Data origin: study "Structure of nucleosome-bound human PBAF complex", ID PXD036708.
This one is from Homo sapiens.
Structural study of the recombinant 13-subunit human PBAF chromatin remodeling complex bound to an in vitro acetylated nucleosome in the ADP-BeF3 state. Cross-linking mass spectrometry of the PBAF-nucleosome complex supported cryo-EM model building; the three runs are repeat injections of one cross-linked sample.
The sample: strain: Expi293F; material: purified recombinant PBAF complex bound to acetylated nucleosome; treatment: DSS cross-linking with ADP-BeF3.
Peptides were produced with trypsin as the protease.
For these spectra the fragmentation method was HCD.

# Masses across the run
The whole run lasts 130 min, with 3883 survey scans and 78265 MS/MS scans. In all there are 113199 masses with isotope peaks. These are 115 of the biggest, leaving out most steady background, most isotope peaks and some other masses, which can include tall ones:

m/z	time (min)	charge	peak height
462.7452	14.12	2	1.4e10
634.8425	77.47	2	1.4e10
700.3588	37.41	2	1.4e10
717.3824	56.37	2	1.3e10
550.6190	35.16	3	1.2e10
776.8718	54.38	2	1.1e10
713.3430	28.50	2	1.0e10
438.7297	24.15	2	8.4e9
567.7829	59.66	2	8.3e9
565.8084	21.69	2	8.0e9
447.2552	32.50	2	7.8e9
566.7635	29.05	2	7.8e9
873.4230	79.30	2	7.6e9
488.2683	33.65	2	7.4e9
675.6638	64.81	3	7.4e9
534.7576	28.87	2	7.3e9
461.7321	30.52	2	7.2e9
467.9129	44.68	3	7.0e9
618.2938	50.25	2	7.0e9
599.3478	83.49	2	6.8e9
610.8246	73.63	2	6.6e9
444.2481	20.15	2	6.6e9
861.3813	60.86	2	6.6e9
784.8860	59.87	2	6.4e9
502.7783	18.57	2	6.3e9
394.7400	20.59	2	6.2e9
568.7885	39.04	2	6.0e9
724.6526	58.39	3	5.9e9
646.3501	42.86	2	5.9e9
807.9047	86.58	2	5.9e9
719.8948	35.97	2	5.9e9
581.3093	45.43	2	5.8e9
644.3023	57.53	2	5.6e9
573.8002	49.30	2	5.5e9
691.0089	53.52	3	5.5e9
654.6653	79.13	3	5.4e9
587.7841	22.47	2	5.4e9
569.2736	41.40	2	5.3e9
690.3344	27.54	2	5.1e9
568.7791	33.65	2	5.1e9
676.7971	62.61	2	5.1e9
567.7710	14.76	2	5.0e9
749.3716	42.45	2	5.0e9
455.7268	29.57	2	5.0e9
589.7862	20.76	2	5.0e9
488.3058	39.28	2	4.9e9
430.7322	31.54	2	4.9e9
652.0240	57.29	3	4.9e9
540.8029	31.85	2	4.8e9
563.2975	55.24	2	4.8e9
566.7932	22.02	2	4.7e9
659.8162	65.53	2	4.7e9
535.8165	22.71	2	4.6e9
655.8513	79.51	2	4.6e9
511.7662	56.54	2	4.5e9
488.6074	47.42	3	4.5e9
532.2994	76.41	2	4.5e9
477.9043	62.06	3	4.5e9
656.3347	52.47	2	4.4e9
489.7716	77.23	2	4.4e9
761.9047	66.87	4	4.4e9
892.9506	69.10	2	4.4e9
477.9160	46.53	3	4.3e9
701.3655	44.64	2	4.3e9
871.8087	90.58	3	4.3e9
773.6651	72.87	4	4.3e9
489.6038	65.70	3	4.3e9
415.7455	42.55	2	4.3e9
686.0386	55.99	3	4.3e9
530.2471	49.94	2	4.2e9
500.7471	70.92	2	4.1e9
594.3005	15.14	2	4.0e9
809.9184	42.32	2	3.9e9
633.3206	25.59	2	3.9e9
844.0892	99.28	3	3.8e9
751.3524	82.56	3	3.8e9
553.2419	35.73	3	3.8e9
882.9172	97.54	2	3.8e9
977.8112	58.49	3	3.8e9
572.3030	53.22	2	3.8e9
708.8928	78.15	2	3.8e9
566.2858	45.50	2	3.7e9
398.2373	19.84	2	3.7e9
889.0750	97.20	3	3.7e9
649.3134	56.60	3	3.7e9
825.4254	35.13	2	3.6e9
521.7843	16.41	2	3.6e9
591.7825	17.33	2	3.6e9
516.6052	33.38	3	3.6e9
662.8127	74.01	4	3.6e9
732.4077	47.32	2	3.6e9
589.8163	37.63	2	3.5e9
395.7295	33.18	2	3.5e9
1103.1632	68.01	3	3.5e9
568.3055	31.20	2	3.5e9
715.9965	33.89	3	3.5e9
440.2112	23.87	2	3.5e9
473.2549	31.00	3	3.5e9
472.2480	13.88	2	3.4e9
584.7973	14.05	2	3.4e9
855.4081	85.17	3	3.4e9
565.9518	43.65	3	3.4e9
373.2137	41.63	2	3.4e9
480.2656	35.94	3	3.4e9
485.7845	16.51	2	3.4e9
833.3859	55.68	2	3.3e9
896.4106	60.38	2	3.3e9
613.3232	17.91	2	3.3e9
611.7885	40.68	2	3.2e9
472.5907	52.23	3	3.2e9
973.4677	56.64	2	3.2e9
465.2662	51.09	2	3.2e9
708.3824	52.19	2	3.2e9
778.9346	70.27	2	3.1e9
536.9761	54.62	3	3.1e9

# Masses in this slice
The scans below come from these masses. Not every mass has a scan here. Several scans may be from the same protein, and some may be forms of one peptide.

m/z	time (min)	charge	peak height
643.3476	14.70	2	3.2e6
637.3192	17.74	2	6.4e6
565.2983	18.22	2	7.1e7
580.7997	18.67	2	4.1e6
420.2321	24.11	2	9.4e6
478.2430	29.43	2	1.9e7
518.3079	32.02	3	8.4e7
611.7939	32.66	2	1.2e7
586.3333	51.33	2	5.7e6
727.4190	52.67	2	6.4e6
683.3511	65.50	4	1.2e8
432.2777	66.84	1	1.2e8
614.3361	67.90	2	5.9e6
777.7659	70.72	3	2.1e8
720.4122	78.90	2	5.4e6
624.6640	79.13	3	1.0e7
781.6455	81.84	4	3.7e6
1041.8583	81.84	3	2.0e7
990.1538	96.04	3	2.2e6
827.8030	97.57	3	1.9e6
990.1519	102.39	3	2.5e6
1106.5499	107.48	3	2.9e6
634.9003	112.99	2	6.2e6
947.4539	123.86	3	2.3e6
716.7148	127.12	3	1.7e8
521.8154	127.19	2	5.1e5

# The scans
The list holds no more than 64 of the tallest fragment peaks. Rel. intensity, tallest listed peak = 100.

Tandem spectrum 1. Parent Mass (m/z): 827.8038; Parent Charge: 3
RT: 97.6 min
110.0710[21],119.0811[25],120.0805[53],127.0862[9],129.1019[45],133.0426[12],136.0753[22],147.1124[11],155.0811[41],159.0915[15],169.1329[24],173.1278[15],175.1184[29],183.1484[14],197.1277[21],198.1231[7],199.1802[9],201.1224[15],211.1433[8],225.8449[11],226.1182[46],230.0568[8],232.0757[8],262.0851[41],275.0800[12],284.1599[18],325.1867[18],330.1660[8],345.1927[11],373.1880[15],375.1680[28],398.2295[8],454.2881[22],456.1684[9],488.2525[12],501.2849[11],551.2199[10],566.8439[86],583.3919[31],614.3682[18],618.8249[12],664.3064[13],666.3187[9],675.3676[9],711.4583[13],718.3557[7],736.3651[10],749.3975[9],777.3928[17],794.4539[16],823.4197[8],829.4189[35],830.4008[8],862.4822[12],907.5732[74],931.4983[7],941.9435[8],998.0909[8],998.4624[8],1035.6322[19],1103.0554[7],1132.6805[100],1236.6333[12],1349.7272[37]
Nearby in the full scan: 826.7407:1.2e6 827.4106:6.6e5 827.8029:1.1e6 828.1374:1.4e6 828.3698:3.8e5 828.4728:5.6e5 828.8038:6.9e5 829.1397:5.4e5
Candidate: TC[Carbamidomethyl]LITFKPGAFIPGAPVQPVVLR
Certainty: 99%
From: Lysophosphatidylcholine acyltransferase 1 (LPCAT1, Q8NF37)
Peak assignments: {"175.1184": "y(1)+", "583.3919": "y(5)+", "907.5732": "y(8)+", "454.2881": "y(8)++", "1035.6322": "y(10)+", "1132.6805": "y(11)+", "566.8439": "y(11)++", "262.0851": "b(2)+", "375.1680": "b(3)+", "488.2525": "b(4)+", "736.3651": "b(6)+", "1236.6333": "b(11)+", "618.8249": "b(11)++", "1349.7272": "b(12)+", "675.3676": "b(12)++", "718.3557": "b(6)-H2O+", "127.0862": "internal-PG-CO", "155.0811": "internal-PG", "169.1329": "internal-PV-CO", "183.1484": "internal-IP-CO", "197.1277": "internal-PV", "198.1231": "internal-QP-CO", "211.1433": "internal-IP", "226.1182": "internal-QP", "325.1867": "internal-PVQ", "373.1880": "internal-PGAF", "120.0805": "F immonium", "133.0426": "C(cam) immonium"}

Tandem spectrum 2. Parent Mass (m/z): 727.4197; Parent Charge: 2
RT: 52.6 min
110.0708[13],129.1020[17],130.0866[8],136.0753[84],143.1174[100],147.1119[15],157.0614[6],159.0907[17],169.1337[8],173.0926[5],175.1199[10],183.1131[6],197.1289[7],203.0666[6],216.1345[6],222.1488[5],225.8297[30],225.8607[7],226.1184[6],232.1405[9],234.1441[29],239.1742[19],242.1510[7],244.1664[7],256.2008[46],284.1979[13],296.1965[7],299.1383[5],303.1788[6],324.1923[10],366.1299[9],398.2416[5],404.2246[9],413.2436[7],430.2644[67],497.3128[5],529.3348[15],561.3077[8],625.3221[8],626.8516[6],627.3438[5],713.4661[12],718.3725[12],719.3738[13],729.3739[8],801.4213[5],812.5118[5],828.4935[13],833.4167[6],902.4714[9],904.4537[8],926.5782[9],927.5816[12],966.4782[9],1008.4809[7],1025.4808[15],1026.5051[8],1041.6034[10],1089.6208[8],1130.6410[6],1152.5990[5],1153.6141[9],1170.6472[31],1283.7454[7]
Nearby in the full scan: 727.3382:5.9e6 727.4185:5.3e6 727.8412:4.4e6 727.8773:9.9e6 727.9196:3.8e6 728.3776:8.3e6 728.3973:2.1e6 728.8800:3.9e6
Candidate: [Carbamidomethyl]-IIENVDVITRPK
Certainty: 75%
From: Actin-related protein 8 (ACTR8, Q9H981), if the peptide is right
Peak assignments: {"147.1119": "y(1)+", "244.1664": "y(2)+", "713.4661": "y(6)+", "828.4935": "y(7)+", "1041.6034": "y(9)+", "1170.6472": "y(10)+", "1283.7454": "y(11)+", "284.1979": "b(2)+", "413.2436": "b(3)+", "129.1020": "y(1)-H2O+", "130.0866": "y(1)-NH3+", "1153.6141": "y(10)-NH3+", "143.1174": "a(1)+", "256.2008": "a(2)+"}

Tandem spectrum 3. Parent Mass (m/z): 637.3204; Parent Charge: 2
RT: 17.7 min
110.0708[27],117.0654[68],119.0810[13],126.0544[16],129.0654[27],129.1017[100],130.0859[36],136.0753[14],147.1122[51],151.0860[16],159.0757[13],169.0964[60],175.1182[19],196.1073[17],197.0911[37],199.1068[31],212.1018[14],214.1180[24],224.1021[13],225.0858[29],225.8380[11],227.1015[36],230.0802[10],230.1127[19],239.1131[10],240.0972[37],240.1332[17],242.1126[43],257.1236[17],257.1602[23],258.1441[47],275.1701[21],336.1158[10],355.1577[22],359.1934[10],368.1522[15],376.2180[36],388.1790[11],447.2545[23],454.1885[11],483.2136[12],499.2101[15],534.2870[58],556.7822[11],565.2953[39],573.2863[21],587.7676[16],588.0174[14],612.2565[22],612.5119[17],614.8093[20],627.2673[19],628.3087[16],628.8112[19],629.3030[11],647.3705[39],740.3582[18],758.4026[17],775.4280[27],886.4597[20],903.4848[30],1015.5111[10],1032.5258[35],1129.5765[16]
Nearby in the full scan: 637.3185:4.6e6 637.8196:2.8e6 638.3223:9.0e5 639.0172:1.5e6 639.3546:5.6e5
Candidate: [Carbamidomethyl]-SPEQQLSATQK
Certainty: 85%
From: Importin subunit alpha-5 (KPNA1, P52294)
Peak assignments: {"147.1122": "y(1)+", "275.1701": "y(2)+", "376.2180": "y(3)+", "447.2545": "y(4)+", "534.2870": "y(5)+", "647.3705": "y(6)+", "775.4280": "y(7)+", "903.4848": "y(8)+", "1032.5258": "y(9)+", "1129.5765": "y(10)+", "565.2953": "y(10)++", "242.1126": "b(2)+", "499.2101": "b(4)+", "627.2673": "b(5)+", "740.3582": "b(6)+", "129.1017": "y(1)-H2O+", "130.0859": "y(1)-NH3+", "257.1602": "y(2)-H2O+", "258.1441": "y(2)-NH3+", "359.1934": "y(3)-NH3+", "758.4026": "y(7)-NH3+", "886.4597": "y(8)-NH3+", "1015.5111": "y(9)-NH3+", "556.7822": "y(10)-NH3++", "224.1021": "b(2)-H2O+", "117.0654": "a(1)+", "214.1180": "a(2)+", "628.3087": "p-H2O++", "628.8112": "p-NH3++", "159.0757": "internal-SA", "199.1068": "internal-PE-CO", "212.1018": "internal-TQ-H2O", "227.1015": "internal-PE", "230.1127": "internal-TQ", "257.1236": "internal-QQ", "355.1577": "internal-PEQ", "388.1790": "internal-SATQ"}

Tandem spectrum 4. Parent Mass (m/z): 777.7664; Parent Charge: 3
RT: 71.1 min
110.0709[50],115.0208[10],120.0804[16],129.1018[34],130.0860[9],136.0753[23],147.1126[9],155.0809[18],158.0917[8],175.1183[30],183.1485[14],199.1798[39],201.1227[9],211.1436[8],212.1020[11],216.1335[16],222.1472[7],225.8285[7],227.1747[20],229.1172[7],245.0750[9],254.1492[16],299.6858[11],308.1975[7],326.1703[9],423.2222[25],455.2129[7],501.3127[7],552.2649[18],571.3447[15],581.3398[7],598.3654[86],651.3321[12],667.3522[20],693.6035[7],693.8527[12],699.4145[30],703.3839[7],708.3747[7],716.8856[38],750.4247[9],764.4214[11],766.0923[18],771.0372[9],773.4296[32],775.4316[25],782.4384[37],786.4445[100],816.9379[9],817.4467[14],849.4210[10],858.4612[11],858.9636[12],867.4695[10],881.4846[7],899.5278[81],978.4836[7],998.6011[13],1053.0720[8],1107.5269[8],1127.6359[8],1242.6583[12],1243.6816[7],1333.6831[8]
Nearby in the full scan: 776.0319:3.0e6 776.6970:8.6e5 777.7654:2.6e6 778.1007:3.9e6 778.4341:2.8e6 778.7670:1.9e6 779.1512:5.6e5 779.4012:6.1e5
Candidate: LLSKEPNPPIDEVISTPGVVAR
Certainty: 99%
From: Importin subunit alpha-5 (KPNA1, P52294)
Peak assignments: {"175.1183": "y(1)+", "501.3127": "y(5)+", "598.3654": "y(6)+", "299.6858": "y(6)++", "699.4145": "y(7)+", "786.4445": "y(8)+", "899.5278": "y(9)+", "998.6011": "y(10)+", "1127.6359": "y(11)+", "1242.6583": "y(12)+", "775.4316": "y(15)++", "1053.0720": "y(20)++", "227.1747": "b(2)+", "571.3447": "b(5)+", "782.4384": "b(7)+", "1333.6831": "b(12)+", "667.3522": "b(12)++", "716.8856": "b(13)++", "773.4296": "b(14)++", "816.9379": "b(15)++", "867.4695": "b(16)++", "158.0917": "y(1)-NH3+", "581.3398": "y(6)-NH3+", "764.4214": "b(7)-H2O+", "708.3747": "b(13)-NH3++", "858.4612": "b(16)-H2O++", "858.9636": "b(16)-NH3++", "199.1798": "a(2)+", "155.0809": "internal-PG", "183.1485": "internal-PI-CO", "201.1227": "internal-LS", "211.1436": "internal-PI", "212.1020": "internal-PN", "216.1335": "internal-SK", "229.1172": "internal-ID", "245.0750": "internal-DE", "254.1492": "internal-PGV", "308.1975": "internal-PPI", "326.1703": "internal-PID", "423.2222": "internal-PPID", "455.2129": "internal-PIDE", "552.2649": "internal-PPIDE", "651.3321": "internal-PPIDEV", "817.4467": "b(15)++ 13C"}

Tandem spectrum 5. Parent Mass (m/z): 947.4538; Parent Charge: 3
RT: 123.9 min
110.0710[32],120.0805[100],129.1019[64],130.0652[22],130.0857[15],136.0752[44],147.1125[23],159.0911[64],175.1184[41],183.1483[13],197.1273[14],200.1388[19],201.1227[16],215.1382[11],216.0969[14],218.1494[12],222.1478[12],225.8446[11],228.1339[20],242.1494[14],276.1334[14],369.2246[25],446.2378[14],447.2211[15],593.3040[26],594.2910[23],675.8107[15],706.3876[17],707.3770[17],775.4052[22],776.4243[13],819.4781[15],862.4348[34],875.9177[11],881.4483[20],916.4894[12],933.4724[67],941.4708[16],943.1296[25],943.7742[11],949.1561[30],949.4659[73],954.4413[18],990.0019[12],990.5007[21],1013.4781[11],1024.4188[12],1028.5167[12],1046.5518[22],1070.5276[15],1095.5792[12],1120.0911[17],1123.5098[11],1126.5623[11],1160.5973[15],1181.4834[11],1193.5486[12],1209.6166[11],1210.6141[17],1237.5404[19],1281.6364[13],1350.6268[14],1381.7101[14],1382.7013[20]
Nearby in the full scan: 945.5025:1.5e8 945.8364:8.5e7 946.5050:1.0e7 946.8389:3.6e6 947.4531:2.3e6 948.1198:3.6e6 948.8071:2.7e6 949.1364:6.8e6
Candidate: EN[Deamidated]C[Carbamidomethyl]TLQFESAWVLTNIASGNSLQTR
Certainty: 70%
Alternatives: ENC[Carbamidomethyl]TLQ[Deamidated]FESAWVLTNIASGNSLQTR [15%]
The fragments leave the site open.
From: Importin subunit alpha-5 (KPNA1, P52294)
Peak assignments, assuming the first: {"175.1184": "y(1)+", "775.4052": "y(7)+", "862.4348": "y(8)+", "933.4724": "y(9)+", "1046.5518": "y(10)+", "1160.5973": "y(11)+", "1181.4834": "b(10)+", "1209.6166": "y(22)-H2O++", "216.0969": "internal-ASG", "120.0805": "F immonium", "159.0911": "W immonium"}

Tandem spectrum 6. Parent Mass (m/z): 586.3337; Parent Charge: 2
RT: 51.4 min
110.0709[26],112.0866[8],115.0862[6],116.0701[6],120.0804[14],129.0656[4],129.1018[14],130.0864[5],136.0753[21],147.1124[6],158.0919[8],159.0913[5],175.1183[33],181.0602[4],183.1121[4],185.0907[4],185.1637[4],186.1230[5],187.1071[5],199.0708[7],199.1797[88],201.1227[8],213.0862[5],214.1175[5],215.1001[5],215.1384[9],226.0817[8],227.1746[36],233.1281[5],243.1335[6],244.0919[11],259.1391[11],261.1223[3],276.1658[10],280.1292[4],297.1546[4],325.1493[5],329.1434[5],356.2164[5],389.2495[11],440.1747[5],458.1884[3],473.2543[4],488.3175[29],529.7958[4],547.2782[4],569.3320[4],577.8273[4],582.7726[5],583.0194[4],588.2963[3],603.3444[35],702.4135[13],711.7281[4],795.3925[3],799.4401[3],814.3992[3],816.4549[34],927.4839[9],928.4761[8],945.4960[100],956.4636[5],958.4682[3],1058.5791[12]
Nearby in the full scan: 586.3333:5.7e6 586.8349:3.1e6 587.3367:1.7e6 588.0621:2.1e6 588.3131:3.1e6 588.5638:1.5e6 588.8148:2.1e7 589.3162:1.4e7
Candidate: IIENVDVITR
Certainty: 99%
From: Actin-related protein 8 (ACTR8, Q9H981)
Peak assignments: {"175.1183": "y(1)+", "276.1658": "y(2)+", "389.2495": "y(3)+", "488.3175": "y(4)+", "603.3444": "y(5)+", "702.4135": "y(6)+", "816.4549": "y(7)+", "945.4960": "y(8)+", "473.2543": "y(8)++", "1058.5791": "y(9)+", "529.7958": "y(9)++", "227.1746": "b(2)+", "356.2164": "b(3)+", "569.3320": "b(5)+", "158.0919": "y(1)-NH3+", "259.1391": "y(2)-NH3+", "927.4839": "y(8)-H2O+", "928.4761": "y(8)-NH3+", "199.1797": "a(2)+", "577.8273": "p-NH3++", "186.1230": "internal-NV-CO", "187.1071": "internal-VD-CO", "214.1175": "internal-NV", "215.1001": "internal-VD", "215.1384": "internal-IT", "226.0817": "internal-EN-H2O", "243.1335": "internal-IE", "244.0919": "internal-EN", "329.1434": "internal-NVD", "458.1884": "internal-ENVD", "112.0866": "R-NH3 immonium"}

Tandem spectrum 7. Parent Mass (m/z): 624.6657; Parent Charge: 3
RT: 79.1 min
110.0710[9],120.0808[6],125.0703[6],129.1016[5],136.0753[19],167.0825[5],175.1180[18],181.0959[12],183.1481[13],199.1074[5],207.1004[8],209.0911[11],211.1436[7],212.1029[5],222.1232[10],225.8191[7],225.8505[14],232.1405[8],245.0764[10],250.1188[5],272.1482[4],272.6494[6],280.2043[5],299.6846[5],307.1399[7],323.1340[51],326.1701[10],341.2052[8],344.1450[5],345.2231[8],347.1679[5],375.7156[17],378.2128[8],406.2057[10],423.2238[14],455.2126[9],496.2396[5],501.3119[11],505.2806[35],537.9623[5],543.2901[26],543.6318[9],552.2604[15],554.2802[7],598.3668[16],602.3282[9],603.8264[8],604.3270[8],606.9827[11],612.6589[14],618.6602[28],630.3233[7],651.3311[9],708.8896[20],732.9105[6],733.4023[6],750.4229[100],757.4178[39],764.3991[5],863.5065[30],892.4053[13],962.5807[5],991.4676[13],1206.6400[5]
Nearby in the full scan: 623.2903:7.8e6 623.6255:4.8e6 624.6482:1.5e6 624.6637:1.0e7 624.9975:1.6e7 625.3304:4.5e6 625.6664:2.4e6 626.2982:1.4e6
Candidate: none found

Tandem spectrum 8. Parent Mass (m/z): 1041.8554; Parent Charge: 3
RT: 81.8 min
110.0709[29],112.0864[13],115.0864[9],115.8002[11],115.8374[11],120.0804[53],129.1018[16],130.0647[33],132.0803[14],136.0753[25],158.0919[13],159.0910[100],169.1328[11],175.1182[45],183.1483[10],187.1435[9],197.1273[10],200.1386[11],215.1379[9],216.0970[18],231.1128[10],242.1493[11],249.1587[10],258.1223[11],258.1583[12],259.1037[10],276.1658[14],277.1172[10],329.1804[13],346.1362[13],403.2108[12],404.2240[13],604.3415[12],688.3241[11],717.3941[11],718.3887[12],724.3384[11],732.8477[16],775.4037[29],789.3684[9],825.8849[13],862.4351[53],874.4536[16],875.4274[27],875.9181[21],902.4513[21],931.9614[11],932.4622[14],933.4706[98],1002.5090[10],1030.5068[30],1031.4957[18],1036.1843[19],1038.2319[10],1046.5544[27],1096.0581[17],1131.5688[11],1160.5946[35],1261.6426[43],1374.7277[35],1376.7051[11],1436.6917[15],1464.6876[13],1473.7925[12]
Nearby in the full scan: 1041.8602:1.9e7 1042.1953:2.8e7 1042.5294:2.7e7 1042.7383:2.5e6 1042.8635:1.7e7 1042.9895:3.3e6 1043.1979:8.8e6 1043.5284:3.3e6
Candidate: RKENC[Carbamidomethyl]TLQFESAWVLTNIASGNSLQTR
Certainty: 99%
From: Importin subunit alpha-5 (KPNA1, P52294)
Peak assignments: {"175.1182": "y(1)+", "276.1658": "y(2)+", "404.2240": "y(3)+", "604.3415": "y(5)+", "718.3887": "y(6)+", "775.4037": "y(7)+", "862.4351": "y(8)+", "933.4706": "y(9)+", "1046.5544": "y(10)+", "1160.5946": "y(11)+", "1261.6426": "y(12)+", "1374.7277": "y(13)+", "1473.7925": "y(14)+", "688.3241": "b(5)+", "789.3684": "b(6)+", "902.4513": "b(7)+", "1030.5068": "b(8)+", "1464.6876": "b(12)+", "732.8477": "b(12)++", "825.8849": "b(13)++", "875.4274": "b(14)++", "931.9614": "b(15)++", "1096.0581": "b(18)++", "1131.5688": "b(19)++", "158.0919": "y(1)-NH3+", "258.1583": "y(2)-H2O+", "724.3384": "b(12)-NH3++", "874.4536": "a(7)+", "1002.5090": "a(8)+", "1436.6917": "a(12)+", "1036.1843": "p-NH3+++", "187.1435": "internal-TL-CO", "197.1273": "internal-TL-H2O", "215.1379": "internal-TL", "216.0970": "internal-TN", "242.1493": "internal-LQ", "258.1223": "internal-AW", "259.1037": "internal-SGN", "277.1172": "internal-FE", "329.1804": "internal-LTN", "346.1362": "internal-SGNS", "112.0864": "R-NH3 immonium", "120.0804": "F immonium", "159.0910": "W immonium", "932.4622": "b(15)++ 13C"}

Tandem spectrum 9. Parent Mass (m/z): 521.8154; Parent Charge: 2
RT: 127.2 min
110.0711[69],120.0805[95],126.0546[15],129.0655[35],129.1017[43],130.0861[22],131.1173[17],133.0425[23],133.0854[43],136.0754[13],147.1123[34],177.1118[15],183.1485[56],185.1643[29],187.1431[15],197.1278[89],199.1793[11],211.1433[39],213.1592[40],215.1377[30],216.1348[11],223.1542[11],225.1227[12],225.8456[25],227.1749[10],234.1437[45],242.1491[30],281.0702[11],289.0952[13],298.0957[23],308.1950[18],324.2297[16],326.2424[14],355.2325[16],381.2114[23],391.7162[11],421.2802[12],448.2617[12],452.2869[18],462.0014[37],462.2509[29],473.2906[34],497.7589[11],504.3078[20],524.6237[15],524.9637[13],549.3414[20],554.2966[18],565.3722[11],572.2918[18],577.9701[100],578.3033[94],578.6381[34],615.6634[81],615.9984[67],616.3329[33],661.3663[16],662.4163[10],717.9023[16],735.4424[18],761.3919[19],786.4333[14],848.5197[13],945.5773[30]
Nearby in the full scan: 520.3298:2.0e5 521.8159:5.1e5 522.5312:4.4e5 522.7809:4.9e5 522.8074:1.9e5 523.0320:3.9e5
Candidate: PPLLQLFSK
Certainty: 99%
From: Importin subunit alpha-5 (KPNA1, P52294)
Peak assignments: {"147.1123": "y(1)+", "234.1437": "y(2)+", "381.2114": "y(3)+", "735.4424": "y(6)+", "848.5197": "y(7)+", "945.5773": "y(8)+", "473.2906": "y(8)++", "308.1950": "b(3)+", "421.2802": "b(4)+", "549.3414": "b(5)+", "662.4163": "b(6)+", "129.1017": "y(1)-H2O+", "130.0861": "y(1)-NH3+", "216.1348": "y(2)-H2O+", "324.2297": "internal-PLL", "355.2325": "internal-LLQ", "452.2869": "internal-PLLQ", "565.3722": "internal-PLLQL", "120.0805": "F immonium"}

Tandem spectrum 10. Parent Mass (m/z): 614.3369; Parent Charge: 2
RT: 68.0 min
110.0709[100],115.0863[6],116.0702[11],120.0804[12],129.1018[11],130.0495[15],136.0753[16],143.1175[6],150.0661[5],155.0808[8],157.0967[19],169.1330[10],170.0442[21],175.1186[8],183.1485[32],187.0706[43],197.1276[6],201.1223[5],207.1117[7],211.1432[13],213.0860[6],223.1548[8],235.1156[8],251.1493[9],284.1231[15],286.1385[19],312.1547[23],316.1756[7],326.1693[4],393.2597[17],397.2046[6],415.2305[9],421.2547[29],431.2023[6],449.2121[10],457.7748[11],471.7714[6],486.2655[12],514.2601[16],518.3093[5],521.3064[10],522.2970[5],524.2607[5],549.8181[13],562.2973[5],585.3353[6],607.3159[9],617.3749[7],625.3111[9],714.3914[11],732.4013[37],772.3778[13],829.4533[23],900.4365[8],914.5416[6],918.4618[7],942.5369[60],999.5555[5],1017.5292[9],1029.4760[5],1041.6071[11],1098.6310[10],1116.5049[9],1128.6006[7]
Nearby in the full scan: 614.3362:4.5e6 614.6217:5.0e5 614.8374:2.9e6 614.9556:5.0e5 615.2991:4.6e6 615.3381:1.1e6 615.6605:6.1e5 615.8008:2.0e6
Candidate: EGVLGLVHEFK
Certainty: 90%
From: V-set domain-containing T-cell activation inhibitor 1 (VTCN1, Q7Z7D3)
Peak assignments: {"829.4533": "y(7)+", "415.2305": "y(7)++", "942.5369": "y(8)+", "471.7714": "y(8)++", "1041.6071": "y(9)+", "521.3064": "y(9)++", "1098.6310": "y(10)+", "549.8181": "y(10)++", "187.0706": "b(2)+", "286.1385": "b(3)+", "129.1018": "y(1)-H2O+", "110.0709": "H immonium", "120.0804": "F immonium"}

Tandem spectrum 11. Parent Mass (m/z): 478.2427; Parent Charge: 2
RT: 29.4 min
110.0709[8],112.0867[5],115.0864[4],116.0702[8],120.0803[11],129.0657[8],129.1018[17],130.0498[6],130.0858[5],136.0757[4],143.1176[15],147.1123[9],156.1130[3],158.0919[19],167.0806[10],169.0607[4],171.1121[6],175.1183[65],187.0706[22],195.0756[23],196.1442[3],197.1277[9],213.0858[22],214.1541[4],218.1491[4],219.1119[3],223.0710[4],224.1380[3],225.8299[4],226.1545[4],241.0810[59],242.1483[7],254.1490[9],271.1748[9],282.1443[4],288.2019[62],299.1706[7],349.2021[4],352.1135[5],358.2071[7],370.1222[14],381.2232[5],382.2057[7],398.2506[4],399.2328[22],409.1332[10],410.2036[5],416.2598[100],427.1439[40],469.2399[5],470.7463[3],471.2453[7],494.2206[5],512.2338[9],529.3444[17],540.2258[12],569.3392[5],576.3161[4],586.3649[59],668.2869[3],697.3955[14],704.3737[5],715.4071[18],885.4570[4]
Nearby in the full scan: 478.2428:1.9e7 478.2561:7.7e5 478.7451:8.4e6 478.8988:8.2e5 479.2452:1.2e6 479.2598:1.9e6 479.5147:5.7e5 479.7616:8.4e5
Candidate: EE[Dehydrated]EGLQLR
Certainty: 35%
Alternatives: EE[Dehydrated]EGIQLR [35%]; E[Dehydrated]EEGLQLR [25%]
From: Importin subunit alpha-5 (KPNA1, P52294) (or a close relative)
Peak assignments, assuming the first: {"175.1183": "y(1)+", "288.2019": "y(2)+", "416.2598": "y(3)+", "529.3444": "y(4)+", "586.3649": "y(5)+", "715.4071": "y(6)+", "358.2071": "y(6)++", "241.0810": "b(2)+", "370.1222": "b(3)+", "427.1439": "b(4)+", "540.2258": "b(5)+", "668.2869": "b(6)+", "158.0919": "y(1)-NH3+", "271.1748": "y(2)-NH3+", "398.2506": "y(3)-H2O+", "399.2328": "y(3)-NH3+", "569.3392": "y(5)-NH3+", "697.3955": "y(6)-H2O+", "349.2021": "y(6)-H2O++", "223.0710": "b(2)-H2O+", "352.1135": "b(3)-H2O+", "409.1332": "b(4)-H2O+", "213.0858": "a(2)+", "512.2338": "a(5)+", "469.2399": "p-H2O++", "143.1176": "internal-GL-CO", "169.0607": "internal-EG-H2O", "171.1121": "internal-GL", "187.0706": "internal-EG", "214.1541": "internal-LQ-CO", "242.1483": "internal-LQ", "299.1706": "internal-GLQ", "112.0867": "R-NH3 immonium"}

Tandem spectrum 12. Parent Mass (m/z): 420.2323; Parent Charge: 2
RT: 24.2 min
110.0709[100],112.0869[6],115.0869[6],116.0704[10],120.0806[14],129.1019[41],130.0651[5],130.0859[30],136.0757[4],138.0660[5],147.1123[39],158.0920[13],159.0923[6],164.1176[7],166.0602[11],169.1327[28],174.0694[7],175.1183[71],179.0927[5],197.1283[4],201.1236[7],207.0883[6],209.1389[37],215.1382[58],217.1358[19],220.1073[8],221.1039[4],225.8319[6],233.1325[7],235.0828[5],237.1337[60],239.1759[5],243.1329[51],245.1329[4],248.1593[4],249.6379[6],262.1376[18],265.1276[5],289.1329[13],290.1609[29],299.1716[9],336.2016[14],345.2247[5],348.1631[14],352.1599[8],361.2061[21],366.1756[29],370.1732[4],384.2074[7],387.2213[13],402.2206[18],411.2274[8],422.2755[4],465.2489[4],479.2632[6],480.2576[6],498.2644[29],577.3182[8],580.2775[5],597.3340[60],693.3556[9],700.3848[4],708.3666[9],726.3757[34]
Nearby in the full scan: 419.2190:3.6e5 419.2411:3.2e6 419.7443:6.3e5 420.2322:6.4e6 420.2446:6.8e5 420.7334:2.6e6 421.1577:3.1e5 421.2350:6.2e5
Candidate: LEVHVDK
Certainty: 99%
From: DnaJ homolog subfamily A member 2 (DNAJA2, O60884)
Peak assignments: {"147.1123": "y(1)+", "262.1376": "y(2)+", "361.2061": "y(3)+", "498.2644": "y(4)+", "249.6379": "y(4)++", "597.3340": "y(5)+", "299.1716": "y(5)++", "726.3757": "y(6)+", "243.1329": "b(2)+", "479.2632": "b(4)+", "693.3556": "b(6)+", "129.1019": "y(1)-H2O+", "130.0859": "y(1)-NH3+", "480.2576": "y(4)-H2O+", "290.1609": "y(5)-H2O++", "708.3666": "y(6)-H2O+", "215.1382": "a(2)+", "411.2274": "p-H2O++", "209.1389": "internal-VH-CO", "237.1337": "internal-VH", "336.2016": "internal-VHV", "348.1631": "internal-EVH-H2O", "352.1599": "internal-HVD", "366.1756": "internal-EVH", "110.0709": "H immonium"}

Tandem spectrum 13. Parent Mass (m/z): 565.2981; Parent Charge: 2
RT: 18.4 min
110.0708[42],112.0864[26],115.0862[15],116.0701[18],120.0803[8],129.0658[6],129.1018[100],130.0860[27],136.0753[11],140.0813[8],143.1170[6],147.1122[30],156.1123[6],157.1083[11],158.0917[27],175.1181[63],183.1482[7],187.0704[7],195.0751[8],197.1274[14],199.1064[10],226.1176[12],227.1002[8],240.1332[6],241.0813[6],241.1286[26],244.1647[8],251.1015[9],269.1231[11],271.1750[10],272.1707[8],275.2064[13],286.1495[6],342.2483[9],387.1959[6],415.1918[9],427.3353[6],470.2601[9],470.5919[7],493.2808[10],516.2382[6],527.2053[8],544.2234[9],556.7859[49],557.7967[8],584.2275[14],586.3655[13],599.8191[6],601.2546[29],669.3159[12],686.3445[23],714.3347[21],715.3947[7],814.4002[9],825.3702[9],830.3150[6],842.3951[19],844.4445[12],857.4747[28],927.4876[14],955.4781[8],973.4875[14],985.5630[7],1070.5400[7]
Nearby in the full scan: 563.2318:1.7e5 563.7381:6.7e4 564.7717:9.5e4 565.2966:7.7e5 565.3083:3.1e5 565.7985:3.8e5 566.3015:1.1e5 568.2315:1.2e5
Candidate: REEEGLQLR
Certainty: 50%
Alternatives: REEEGIQLR [50%]
These differ only by I and L, which have the same mass.
From: Importin subunit alpha-5 (KPNA1, P52294) (or a close relative)
Peak assignments, assuming the first: {"175.1181": "y(1)+", "586.3655": "y(5)+", "844.4445": "y(7)+", "973.4875": "y(8)+", "286.1495": "b(2)+", "415.1918": "b(3)+", "601.2546": "b(5)+", "714.3347": "b(6)+", "842.3951": "b(7)+", "955.4781": "b(8)+", "157.1083": "y(1)-H2O+", "158.0917": "y(1)-NH3+", "271.1750": "y(2)-NH3+", "269.1231": "b(2)-NH3+", "527.2053": "b(4)-NH3+", "584.2275": "b(5)-NH3+", "825.3702": "b(7)-NH3+", "387.1959": "a(3)+", "686.3445": "a(6)+", "814.4002": "a(7)+", "927.4876": "a(8)+", "556.7859": "p-NH3++", "112.0864": "R-NH3 immonium"}

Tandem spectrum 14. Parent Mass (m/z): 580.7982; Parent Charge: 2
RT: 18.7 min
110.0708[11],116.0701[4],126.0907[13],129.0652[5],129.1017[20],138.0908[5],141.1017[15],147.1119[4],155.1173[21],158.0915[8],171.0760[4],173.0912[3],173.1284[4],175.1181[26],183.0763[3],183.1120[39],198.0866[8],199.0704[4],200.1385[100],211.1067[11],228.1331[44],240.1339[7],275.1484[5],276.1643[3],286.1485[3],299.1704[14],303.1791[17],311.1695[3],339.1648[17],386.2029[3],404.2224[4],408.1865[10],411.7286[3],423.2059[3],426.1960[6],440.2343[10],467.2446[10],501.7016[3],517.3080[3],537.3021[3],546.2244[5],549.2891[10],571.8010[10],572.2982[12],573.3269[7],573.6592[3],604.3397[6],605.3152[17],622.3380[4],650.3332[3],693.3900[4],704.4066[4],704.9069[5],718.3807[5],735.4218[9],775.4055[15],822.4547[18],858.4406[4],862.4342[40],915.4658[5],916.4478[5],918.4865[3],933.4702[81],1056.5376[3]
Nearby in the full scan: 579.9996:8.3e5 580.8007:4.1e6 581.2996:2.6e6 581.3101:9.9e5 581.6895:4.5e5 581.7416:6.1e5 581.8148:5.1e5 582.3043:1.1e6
Relative to scan 8, the neutral mass is about 1962.96 Da lighter. The peaks in common include scan 8's y(1)+, y(2)+, y(3)+, y(5)+, y(6)+, y(7)+, y(8)+ and y(9)+.
Candidate: NIASGNSLQTR
Certainty: 90%
From: Importin subunit alpha-5 (KPNA1, P52294)
Peak assignments: {"175.1181": "y(1)+", "276.1643": "y(2)+", "404.2224": "y(3)+", "517.3080": "y(4)+", "604.3397": "y(5)+", "718.3807": "y(6)+", "775.4055": "y(7)+", "862.4342": "y(8)+", "933.4702": "y(9)+", "467.2446": "y(9)++", "228.1331": "b(2)+", "299.1704": "b(3)+", "386.2029": "b(4)+", "158.0915": "y(1)-NH3+", "423.2059": "y(8)-NH3++", "915.4658": "y(9)-H2O+", "916.4478": "y(9)-NH3+", "211.1067": "b(2)-NH3+", "426.1960": "b(5)-NH3+", "200.1385": "a(2)+", "571.8010": "p-H2O++", "572.2982": "p-H2O++ 13C"}

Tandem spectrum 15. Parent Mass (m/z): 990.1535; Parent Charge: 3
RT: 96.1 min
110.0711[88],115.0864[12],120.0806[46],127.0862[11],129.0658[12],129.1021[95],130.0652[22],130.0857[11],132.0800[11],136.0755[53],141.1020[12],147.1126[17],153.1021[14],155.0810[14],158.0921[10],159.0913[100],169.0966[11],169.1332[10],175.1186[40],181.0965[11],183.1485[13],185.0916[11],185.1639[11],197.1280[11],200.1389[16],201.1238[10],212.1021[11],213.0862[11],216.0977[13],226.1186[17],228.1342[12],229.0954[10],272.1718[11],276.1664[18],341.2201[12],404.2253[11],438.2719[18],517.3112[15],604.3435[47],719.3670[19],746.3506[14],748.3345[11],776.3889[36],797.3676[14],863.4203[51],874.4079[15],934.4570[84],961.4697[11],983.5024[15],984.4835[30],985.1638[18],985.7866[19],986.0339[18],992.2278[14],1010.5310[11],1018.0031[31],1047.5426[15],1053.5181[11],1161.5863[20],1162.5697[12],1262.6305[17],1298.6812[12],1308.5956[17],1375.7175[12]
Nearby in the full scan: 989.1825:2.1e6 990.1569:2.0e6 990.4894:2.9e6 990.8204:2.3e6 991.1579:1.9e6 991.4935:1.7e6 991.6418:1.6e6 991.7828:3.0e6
Compared with scan 8, the neutral mass is about 155.11 Da lighter. Recurring here: scan 8's y(1)+, y(2)+, y(3)+ and y(5)+.
Candidate: KENC[Carbamidomethyl]TLQFESAWVLTNIASGN[Deamidated]SLQTR
Certainty: 99%
From: Importin subunit alpha-5 (KPNA1, P52294)
Peak assignments: {"175.1186": "y(1)+", "276.1664": "y(2)+", "404.2253": "y(3)+", "517.3112": "y(4)+", "604.3435": "y(5)+", "719.3670": "y(6)+", "776.3889": "y(7)+", "863.4203": "y(8)+", "934.4570": "y(9)+", "1047.5426": "y(10)+", "1161.5863": "y(11)+", "1262.6305": "y(12)+", "1375.7175": "y(13)+", "746.3506": "b(6)+", "874.4079": "b(7)+", "1308.5956": "b(11)+", "797.3676": "b(13)++", "1018.0031": "b(17)++", "1053.5181": "b(18)++", "158.0921": "y(1)-NH3+", "984.4835": "p-NH3+++", "200.1389": "internal-NI-CO", "201.1238": "internal-SL", "216.0977": "internal-TN", "228.1342": "internal-NI", "120.0806": "F immonium", "159.0913": "W immonium"}

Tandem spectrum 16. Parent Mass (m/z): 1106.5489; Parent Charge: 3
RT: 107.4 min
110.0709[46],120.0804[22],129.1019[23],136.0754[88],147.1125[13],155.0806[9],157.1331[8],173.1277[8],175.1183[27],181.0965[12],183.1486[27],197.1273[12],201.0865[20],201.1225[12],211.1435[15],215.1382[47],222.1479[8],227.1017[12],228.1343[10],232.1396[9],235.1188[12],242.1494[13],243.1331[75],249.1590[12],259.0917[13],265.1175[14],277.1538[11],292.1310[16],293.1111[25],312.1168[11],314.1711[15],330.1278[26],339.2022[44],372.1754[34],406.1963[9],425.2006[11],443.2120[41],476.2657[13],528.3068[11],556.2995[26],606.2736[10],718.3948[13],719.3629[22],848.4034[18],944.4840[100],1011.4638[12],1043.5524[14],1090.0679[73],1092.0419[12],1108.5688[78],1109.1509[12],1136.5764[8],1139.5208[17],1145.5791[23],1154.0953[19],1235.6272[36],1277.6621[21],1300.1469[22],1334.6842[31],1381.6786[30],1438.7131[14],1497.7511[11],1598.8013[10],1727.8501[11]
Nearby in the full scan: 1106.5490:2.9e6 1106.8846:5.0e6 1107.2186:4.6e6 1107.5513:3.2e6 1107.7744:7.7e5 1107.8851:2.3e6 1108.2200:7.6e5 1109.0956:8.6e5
Candidate: LEEALYEYQPLQIETYGPHVPELEMLGR
Certainty: 99%
From: CDK-activating kinase assembly factor MAT1 (MNAT1, P51948)
Peak assignments: {"175.1183": "y(1)+", "232.1396": "y(2)+", "476.2657": "y(4)+", "718.3948": "y(6)+", "944.4840": "y(8)+", "1043.5524": "y(9)+", "1277.6621": "y(11)+", "1334.6842": "y(12)+", "1497.7511": "y(13)+", "1598.8013": "y(14)+", "1727.8501": "y(15)+", "1090.0679": "y(19)++", "1154.0953": "y(20)++", "1235.6272": "y(21)++", "1300.1469": "y(22)++", "1381.6786": "y(23)++", "243.1331": "b(2)+", "372.1754": "b(3)+", "443.2120": "b(4)+", "556.2995": "b(5)+", "719.3629": "b(6)+", "848.4034": "b(7)+", "1011.4638": "b(8)+", "1139.5208": "b(9)+", "1145.5791": "y(20)-NH3++", "425.2006": "b(4)-H2O+", "215.1382": "a(2)+", "155.0806": "internal-GP", "183.1486": "internal-PL-CO", "197.1273": "internal-VP", "201.0865": "internal-EA", "211.1435": "internal-PL", "227.1017": "internal-PE", "235.1188": "internal-PH", "242.1494": "internal-LQ", "249.1590": "internal-LY-CO", "259.0917": "internal-EE", "265.1175": "internal-TY", "277.1538": "internal-LY", "292.1310": "internal-YQ", "293.1111": "internal-YE", "312.1168": "internal-EEA-H2O", "314.1711": "internal-EAL", "330.1278": "internal-EEA", "339.2022": "internal-QPL", "406.1963": "internal-LYE", "110.0709": "H immonium", "136.0754": "Y immonium"}

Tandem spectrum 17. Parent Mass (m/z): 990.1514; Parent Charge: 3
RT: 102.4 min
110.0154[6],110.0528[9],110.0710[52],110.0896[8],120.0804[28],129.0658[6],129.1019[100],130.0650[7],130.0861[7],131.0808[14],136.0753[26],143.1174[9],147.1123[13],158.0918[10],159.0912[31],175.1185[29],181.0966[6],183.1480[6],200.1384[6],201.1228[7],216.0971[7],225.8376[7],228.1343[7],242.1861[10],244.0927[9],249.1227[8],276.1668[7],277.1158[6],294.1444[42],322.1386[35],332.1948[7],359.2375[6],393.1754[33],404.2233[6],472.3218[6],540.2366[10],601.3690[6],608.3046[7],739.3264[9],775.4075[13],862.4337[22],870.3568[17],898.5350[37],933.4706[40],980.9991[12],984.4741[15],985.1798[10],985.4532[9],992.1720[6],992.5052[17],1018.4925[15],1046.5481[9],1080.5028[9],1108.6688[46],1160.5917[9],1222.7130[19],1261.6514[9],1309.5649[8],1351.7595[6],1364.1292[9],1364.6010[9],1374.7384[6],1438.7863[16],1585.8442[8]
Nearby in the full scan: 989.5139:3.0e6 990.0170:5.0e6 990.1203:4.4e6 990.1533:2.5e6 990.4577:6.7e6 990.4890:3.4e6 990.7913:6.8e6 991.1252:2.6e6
Same precursor as scan 15, but 6 min later. A modification may sit on another residue here, which would move the fragments between the two sites. Recurring here: scan 15's y(1)+, y(2)+ and y(3)+.
Candidate: KEN[Deamidated]C[Carbamidomethyl]TLQFESAWVLTNIASGNSLQTR
Certainty: 65%
Alternatives: KENC[Carbamidomethyl]TLQ[Deamidated]FESAWVLTNIASGNSLQTR [15%]
The fragments leave the site open.
From: Importin subunit alpha-5 (KPNA1, P52294), if the peptide is right
Peak assignments, assuming the first: {"175.1185": "y(1)+", "276.1668": "y(2)+", "404.2233": "y(3)+", "775.4075": "y(7)+", "862.4337": "y(8)+", "933.4706": "y(9)+", "1046.5481": "y(10)+", "1160.5917": "y(11)+", "1261.6514": "y(12)+", "1374.7384": "y(13)+", "1309.5649": "b(11)+", "1018.4925": "b(17)++", "158.0918": "y(1)-NH3+", "739.3264": "b(12)-H2O++", "984.4741": "p-NH3+++", "216.0971": "internal-ASG", "120.0804": "F immonium", "159.0912": "W immonium"}

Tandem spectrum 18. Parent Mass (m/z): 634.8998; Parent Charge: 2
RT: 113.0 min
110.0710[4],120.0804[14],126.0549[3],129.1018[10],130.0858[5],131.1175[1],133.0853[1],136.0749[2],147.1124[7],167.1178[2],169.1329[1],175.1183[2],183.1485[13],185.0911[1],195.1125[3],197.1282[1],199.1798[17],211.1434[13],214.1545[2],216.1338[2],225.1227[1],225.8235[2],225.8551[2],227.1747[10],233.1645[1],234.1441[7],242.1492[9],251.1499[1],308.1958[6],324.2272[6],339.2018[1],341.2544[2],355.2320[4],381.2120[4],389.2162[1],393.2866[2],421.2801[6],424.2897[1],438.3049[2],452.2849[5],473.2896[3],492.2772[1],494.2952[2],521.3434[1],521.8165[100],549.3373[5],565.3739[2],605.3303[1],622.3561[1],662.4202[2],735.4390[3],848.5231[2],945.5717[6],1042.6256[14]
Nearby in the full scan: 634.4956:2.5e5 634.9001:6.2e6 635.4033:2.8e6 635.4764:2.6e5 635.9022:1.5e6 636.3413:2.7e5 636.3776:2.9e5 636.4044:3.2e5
Compared with scan 9, the neutral mass is about 226.17 Da heavier. Shared peaks include that scan's y(1)+, y(2)+, y(3)+, y(6)+, y(7)+, y(8)+ and y(8)++.
Candidate: ILPPLLQLFSK
Certainty: 99%
From: Importin subunit alpha-5 (KPNA1, P52294)
Peak assignments: {"147.1124": "y(1)+", "234.1441": "y(2)+", "381.2120": "y(3)+", "494.2952": "y(4)+", "622.3561": "y(5)+", "735.4390": "y(6)+", "848.5231": "y(7)+", "945.5717": "y(8)+", "473.2896": "y(8)++", "1042.6256": "y(9)+", "521.8165": "y(9)++", "227.1747": "b(2)+", "324.2272": "b(3)+", "421.2801": "b(4)+", "129.1018": "y(1)-H2O+", "130.0858": "y(1)-NH3+", "216.1338": "y(2)-H2O+", "605.3303": "y(5)-NH3+", "199.1798": "a(2)+", "393.2866": "a(4)+", "167.1178": "internal-PP-CO", "183.1485": "internal-LP-CO", "195.1125": "internal-PP", "211.1434": "internal-LP", "214.1545": "internal-LQ-CO", "242.1492": "internal-LQ", "308.1958": "internal-LPP", "355.2320": "internal-LLQ", "389.2162": "internal-QLF", "452.2849": "internal-PLLQ", "549.3373": "internal-PPLLQ", "662.4202": "internal-PPLLQL", "120.0804": "F immonium"}

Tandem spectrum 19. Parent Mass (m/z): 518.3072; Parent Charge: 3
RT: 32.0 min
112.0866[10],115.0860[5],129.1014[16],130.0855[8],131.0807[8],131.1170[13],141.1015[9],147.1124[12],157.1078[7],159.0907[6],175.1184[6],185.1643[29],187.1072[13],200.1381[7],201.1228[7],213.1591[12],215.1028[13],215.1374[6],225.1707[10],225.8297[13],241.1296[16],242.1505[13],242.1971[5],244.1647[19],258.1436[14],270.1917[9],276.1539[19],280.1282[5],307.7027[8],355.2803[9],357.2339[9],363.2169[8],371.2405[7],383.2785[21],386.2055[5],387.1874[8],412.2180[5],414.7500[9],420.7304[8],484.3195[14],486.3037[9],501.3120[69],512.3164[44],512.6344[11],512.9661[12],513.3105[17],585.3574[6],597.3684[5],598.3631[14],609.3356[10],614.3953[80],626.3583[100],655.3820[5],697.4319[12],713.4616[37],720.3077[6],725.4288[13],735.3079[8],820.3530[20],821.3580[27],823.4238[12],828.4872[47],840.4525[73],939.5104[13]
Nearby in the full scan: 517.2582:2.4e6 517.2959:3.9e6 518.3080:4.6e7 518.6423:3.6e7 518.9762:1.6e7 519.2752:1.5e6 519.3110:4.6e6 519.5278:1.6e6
Candidate: RIIENVDVITRPK
Certainty: 99%
From: Actin-related protein 8 (ACTR8, Q9H981)
Peak assignments: {"147.1124": "y(1)+", "244.1647": "y(2)+", "501.3120": "y(4)+", "614.3953": "y(5)+", "307.7027": "y(5)++", "713.4616": "y(6)+", "357.2339": "y(6)++", "828.4872": "y(7)+", "414.7500": "y(7)++", "270.1917": "b(2)+", "383.2785": "b(3)+", "512.3164": "b(4)+", "626.3583": "b(5)+", "725.4288": "b(6)+", "363.2169": "b(6)++", "840.4525": "b(7)+", "420.7304": "b(7)++", "939.5104": "b(8)+", "655.3820": "b(11)++", "129.1014": "y(1)-H2O+", "130.0855": "y(1)-NH3+", "597.3684": "y(5)-NH3+", "609.3356": "b(5)-NH3+", "823.4238": "b(7)-NH3+", "412.2180": "b(7)-NH3++", "242.1971": "a(2)+", "355.2803": "a(3)+", "484.3195": "a(4)+", "598.3631": "a(5)+", "697.4319": "a(6)+", "512.6344": "p-NH3+++", "185.1643": "internal-VI-CO", "187.1072": "internal-VD-CO", "213.1591": "internal-VI", "215.1028": "internal-VD", "215.1374": "internal-IT", "371.2405": "internal-ITR", "112.0866": "R-NH3 immonium", "512.9661": "p-NH3+++ 13C"}

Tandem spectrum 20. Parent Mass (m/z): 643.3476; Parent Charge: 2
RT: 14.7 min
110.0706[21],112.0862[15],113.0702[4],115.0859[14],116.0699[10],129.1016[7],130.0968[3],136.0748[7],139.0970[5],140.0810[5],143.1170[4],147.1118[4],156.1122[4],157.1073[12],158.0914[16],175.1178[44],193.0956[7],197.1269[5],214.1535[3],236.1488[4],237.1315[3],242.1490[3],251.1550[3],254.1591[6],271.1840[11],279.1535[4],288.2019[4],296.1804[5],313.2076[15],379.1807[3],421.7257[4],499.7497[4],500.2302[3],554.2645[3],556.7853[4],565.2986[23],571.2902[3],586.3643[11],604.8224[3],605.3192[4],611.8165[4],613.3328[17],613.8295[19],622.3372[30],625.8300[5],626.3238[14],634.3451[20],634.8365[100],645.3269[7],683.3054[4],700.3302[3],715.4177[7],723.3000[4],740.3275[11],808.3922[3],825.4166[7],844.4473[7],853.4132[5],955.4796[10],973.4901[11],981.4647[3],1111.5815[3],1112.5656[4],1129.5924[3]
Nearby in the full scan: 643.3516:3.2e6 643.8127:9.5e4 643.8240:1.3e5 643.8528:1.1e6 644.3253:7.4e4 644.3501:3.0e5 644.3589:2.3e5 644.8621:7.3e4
Candidate: RREEEGLQLR
Certainty: 50%
Alternatives: RREEEGIQLR [50%]
These differ only by I and L, which have the same mass.
From: Importin subunit alpha-5 (KPNA1, P52294) (or a close relative)
Peak assignments, assuming the first: {"175.1178": "y(1)+", "288.2019": "y(2)+", "586.3643": "y(5)+", "844.4473": "y(7)+", "973.4901": "y(8)+", "1129.5924": "y(9)+", "565.2986": "y(9)++", "313.2076": "b(2)+", "571.2902": "b(4)+", "700.3302": "b(5)+", "379.1807": "b(6)++", "499.7497": "b(8)++", "1111.5815": "b(9)+", "157.1073": "y(1)-H2O+", "158.0914": "y(1)-NH3+", "955.4796": "y(8)-H2O+", "1112.5656": "y(9)-NH3+", "556.7853": "y(9)-NH3++", "296.1804": "b(2)-NH3+", "554.2645": "b(4)-NH3+", "683.3054": "b(5)-NH3+", "740.3275": "b(6)-NH3+", "853.4132": "b(7)-NH3+", "981.4647": "b(8)-NH3+", "634.3451": "p-H2O++", "634.8365": "p-NH3++", "214.1535": "internal-LQ-CO", "242.1490": "internal-LQ", "112.0862": "R-NH3 immonium"}

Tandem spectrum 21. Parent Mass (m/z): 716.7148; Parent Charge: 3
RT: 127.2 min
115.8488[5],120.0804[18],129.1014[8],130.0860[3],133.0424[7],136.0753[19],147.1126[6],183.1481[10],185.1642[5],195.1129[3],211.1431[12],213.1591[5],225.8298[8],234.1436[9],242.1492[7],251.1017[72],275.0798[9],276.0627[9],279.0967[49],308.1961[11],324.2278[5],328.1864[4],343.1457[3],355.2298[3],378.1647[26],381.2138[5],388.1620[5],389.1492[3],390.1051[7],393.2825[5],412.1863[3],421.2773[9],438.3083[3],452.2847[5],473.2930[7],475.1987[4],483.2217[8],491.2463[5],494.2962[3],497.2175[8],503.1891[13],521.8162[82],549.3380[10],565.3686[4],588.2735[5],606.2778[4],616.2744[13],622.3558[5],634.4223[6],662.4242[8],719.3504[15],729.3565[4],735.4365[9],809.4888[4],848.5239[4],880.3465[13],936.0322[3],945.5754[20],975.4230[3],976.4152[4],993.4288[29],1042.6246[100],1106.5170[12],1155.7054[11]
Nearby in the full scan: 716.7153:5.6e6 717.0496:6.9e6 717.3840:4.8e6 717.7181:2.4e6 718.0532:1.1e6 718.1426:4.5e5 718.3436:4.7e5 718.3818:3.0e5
Compared with scan 18, this peptide measures about 879.34 Da heavier. Recurring here: scan 18's y(4)+, y(5)+, y(6)+, y(7)+, y(8)+, y(8)++, y(9)+ and y(9)++. Moved by the same mass: that scan's b(2)+ to 1106.5170 (b(9)+ here).
Candidate: DYVLDC[Carbamidomethyl]NILPPLLQLFSK
Certainty: 99%
From: Importin subunit alpha-5 (KPNA1, P52294)
Peak assignments: {"147.1126": "y(1)+", "234.1436": "y(2)+", "381.2138": "y(3)+", "494.2962": "y(4)+", "622.3558": "y(5)+", "735.4365": "y(6)+", "848.5239": "y(7)+", "945.5754": "y(8)+", "473.2930": "y(8)++", "1042.6246": "y(9)+", "521.8162": "y(9)++", "1155.7054": "y(10)+", "279.0967": "b(2)+", "378.1647": "b(3)+", "491.2463": "b(4)+", "606.2778": "b(5)+", "880.3465": "b(7)+", "993.4288": "b(8)+", "1106.5170": "b(9)+", "129.1014": "y(1)-H2O+", "130.0860": "y(1)-NH3+", "975.4230": "b(8)-H2O+", "976.4152": "b(8)-NH3+", "251.1017": "a(2)+", "183.1481": "internal-LP-CO", "185.1642": "internal-VL-CO", "195.1129": "internal-PP", "211.1431": "internal-LP", "213.1591": "internal-VL", "242.1492": "internal-LQ", "275.0798": "internal-C[Carbamidomethyl]N", "276.0627": "internal-DC[Carbamidomethyl]", "308.1961": "internal-LPP", "324.2278": "internal-ILP", "328.1864": "internal-VLD", "388.1620": "internal-C[Carbamidomethyl]NI", "389.1492": "internal-LDC[Carbamidomethyl]", "390.1051": "internal-DC[Carbamidomethyl]N", "421.2773": "internal-ILPP", "452.2847": "internal-PLLQ", "503.1891": "internal-LDC[Carbamidomethyl]N", "549.3380": "internal-PPLLQ", "565.3686": "internal-PLLQL", "662.4242": "internal-PPLLQL", "120.0804": "F immonium", "133.0424": "C(cam) immonium", "136.0753": "Y immonium"}

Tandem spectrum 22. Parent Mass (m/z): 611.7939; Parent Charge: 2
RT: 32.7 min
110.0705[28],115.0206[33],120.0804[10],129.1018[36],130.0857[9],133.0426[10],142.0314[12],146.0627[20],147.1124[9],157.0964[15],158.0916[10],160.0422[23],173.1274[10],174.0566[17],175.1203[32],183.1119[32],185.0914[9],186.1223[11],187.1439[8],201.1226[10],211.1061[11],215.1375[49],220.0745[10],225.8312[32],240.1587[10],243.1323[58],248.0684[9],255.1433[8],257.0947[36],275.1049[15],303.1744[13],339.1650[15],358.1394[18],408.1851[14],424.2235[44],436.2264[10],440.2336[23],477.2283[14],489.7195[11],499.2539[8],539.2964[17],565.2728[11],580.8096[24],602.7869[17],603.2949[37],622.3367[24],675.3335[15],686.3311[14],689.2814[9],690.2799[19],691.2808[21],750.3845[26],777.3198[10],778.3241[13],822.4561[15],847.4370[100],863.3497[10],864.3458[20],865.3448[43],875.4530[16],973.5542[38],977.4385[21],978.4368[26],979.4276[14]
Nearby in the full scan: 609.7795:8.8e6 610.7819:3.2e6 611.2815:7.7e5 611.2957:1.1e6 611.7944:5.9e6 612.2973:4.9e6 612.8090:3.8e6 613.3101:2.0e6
Candidate: [Acetyl]-MTTPGKENFR
Certainty: 99%
From: Importin subunit alpha-5 (KPNA1, P52294)
Peak assignments: {"175.1203": "y(1)+", "436.2264": "y(3)+", "565.2728": "y(4)+", "750.3845": "y(6)+", "847.4370": "y(7)+", "424.2235": "y(7)++", "174.0566": "b(1)+", "275.1049": "b(2)+", "158.0916": "y(1)-NH3+", "257.0947": "b(2)-H2O+", "358.1394": "b(3)-H2O+", "146.0627": "a(1)+", "602.7869": "p-H2O++", "120.0804": "F immonium"}

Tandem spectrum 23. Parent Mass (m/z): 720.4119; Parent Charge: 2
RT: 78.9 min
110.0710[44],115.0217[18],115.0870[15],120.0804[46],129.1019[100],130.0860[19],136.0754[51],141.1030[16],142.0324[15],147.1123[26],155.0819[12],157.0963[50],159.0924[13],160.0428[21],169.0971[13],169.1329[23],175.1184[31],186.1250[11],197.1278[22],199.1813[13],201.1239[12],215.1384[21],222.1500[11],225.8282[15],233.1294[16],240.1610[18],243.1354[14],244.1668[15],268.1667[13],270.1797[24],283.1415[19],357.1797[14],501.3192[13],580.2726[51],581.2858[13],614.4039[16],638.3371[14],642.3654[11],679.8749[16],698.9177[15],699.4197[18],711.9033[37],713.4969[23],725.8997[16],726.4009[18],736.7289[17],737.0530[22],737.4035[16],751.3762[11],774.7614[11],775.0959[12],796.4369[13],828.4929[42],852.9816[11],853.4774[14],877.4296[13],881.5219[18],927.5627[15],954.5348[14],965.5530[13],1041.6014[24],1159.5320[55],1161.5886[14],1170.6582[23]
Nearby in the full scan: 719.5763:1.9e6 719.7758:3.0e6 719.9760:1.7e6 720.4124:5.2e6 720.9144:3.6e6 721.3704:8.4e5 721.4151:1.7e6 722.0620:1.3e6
Against scan 19, the neutral mass is about 113.09 Da lighter. Shared peaks include that scan's y(1)+, y(2)+, y(4)+, y(5)+ and y(7)+. Moved by the same mass: scan 19's b(2)+ to 157.0963 (b(1)+ here), b(3)+ to 270.1797 (b(2)+ here).
Candidate: [Carbamyl]-IIENVDVITRPK
Certainty: 85%
From: Actin-related protein 8 (ACTR8, Q9H981)
Peak assignments: {"147.1123": "y(1)+", "244.1668": "y(2)+", "501.3192": "y(4)+", "614.4039": "y(5)+", "828.4929": "y(7)+", "927.5627": "y(8)+", "1041.6014": "y(9)+", "1170.6582": "y(10)+", "642.3654": "y(11)++", "157.0963": "b(1)+", "270.1797": "b(2)+", "130.0860": "y(1)-NH3+", "129.1019": "a(1)+", "711.9033": "p-NH3++"}

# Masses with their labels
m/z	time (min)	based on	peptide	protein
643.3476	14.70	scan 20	RREEEGLQLR (I or L uncertain)	KPNA1 (or a close relative)
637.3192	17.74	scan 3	[Carbamidomethyl]-SPEQQLSATQK	KPNA1
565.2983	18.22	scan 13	REEEGLQLR (I or L uncertain)	KPNA1 (or a close relative)
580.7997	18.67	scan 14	NIASGNSLQTR	KPNA1
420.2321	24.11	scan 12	LEVHVDK	DNAJA2
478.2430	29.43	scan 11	EE[Dehydrated]EGLQLR (site uncertain)	KPNA1 (or a close relative)
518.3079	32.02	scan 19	RIIENVDVITRPK	ACTR8
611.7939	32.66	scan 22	[Acetyl]-MTTPGKENFR	KPNA1
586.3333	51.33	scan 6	IIENVDVITR	ACTR8
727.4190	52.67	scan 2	[Carbamidomethyl]-IIENVDVITRPK (uncertain)	ACTR8, if the peptide is right
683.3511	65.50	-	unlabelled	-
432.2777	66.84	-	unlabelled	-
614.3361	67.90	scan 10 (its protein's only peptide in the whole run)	EGVLGLVHEFK	VTCN1 (rests on one peptide)
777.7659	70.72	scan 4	LLSKEPNPPIDEVISTPGVVAR	KPNA1
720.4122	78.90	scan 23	[Carbamyl]-IIENVDVITRPK	ACTR8
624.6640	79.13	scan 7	unlabelled	-
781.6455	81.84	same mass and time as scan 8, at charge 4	RKENC[Carbamidomethyl]TLQFESAWVLTNIASGNSLQTR	KPNA1
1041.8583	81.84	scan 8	RKENC[Carbamidomethyl]TLQFESAWVLTNIASGNSLQTR	KPNA1
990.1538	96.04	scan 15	KENC[Carbamidomethyl]TLQFESAWVLTNIASGN[Deamidated]SLQTR	KPNA1
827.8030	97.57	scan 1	TC[Carbamidomethyl]LITFKPGAFIPGAPVQPVVLR	LPCAT1
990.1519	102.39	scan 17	KEN[Deamidated]C[Carbamidomethyl]TLQFESAWVLTNIASGNSLQTR (uncertain)	KPNA1, if the peptide is right
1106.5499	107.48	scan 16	LEEALYEYQPLQIETYGPHVPELEMLGR	MNAT1
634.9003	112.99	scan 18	ILPPLLQLFSK	KPNA1
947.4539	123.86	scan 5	EN[Deamidated]C[Carbamidomethyl]TLQFESAWVLTNIASGNSLQTR (site uncertain)	KPNA1
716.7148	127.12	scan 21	DYVLDC[Carbamidomethyl]NILPPLLQLFSK	KPNA1
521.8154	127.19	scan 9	PPLLQLFSK	KPNA1

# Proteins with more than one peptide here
- Scans 3, 4, 5, 8, 9, 11, 13, 14, 15, 18, 20, 21 and 22: 13 peptides of Importin subunit alpha-5 (KPNA1, P52294). These scans cover residues 1-10, 27-36, 95-105, 109-130, 137-163 and 205-222 of its 538 residues. 3 of the peptides could also come from a close relative. Scan 17 may belong here too.
- Scans 6, 19 and 23: 3 peptides of Actin-related protein 8 (ACTR8, Q9H981). These scans cover residues 565-577 of its 624 residues. Scan 2 may belong here too.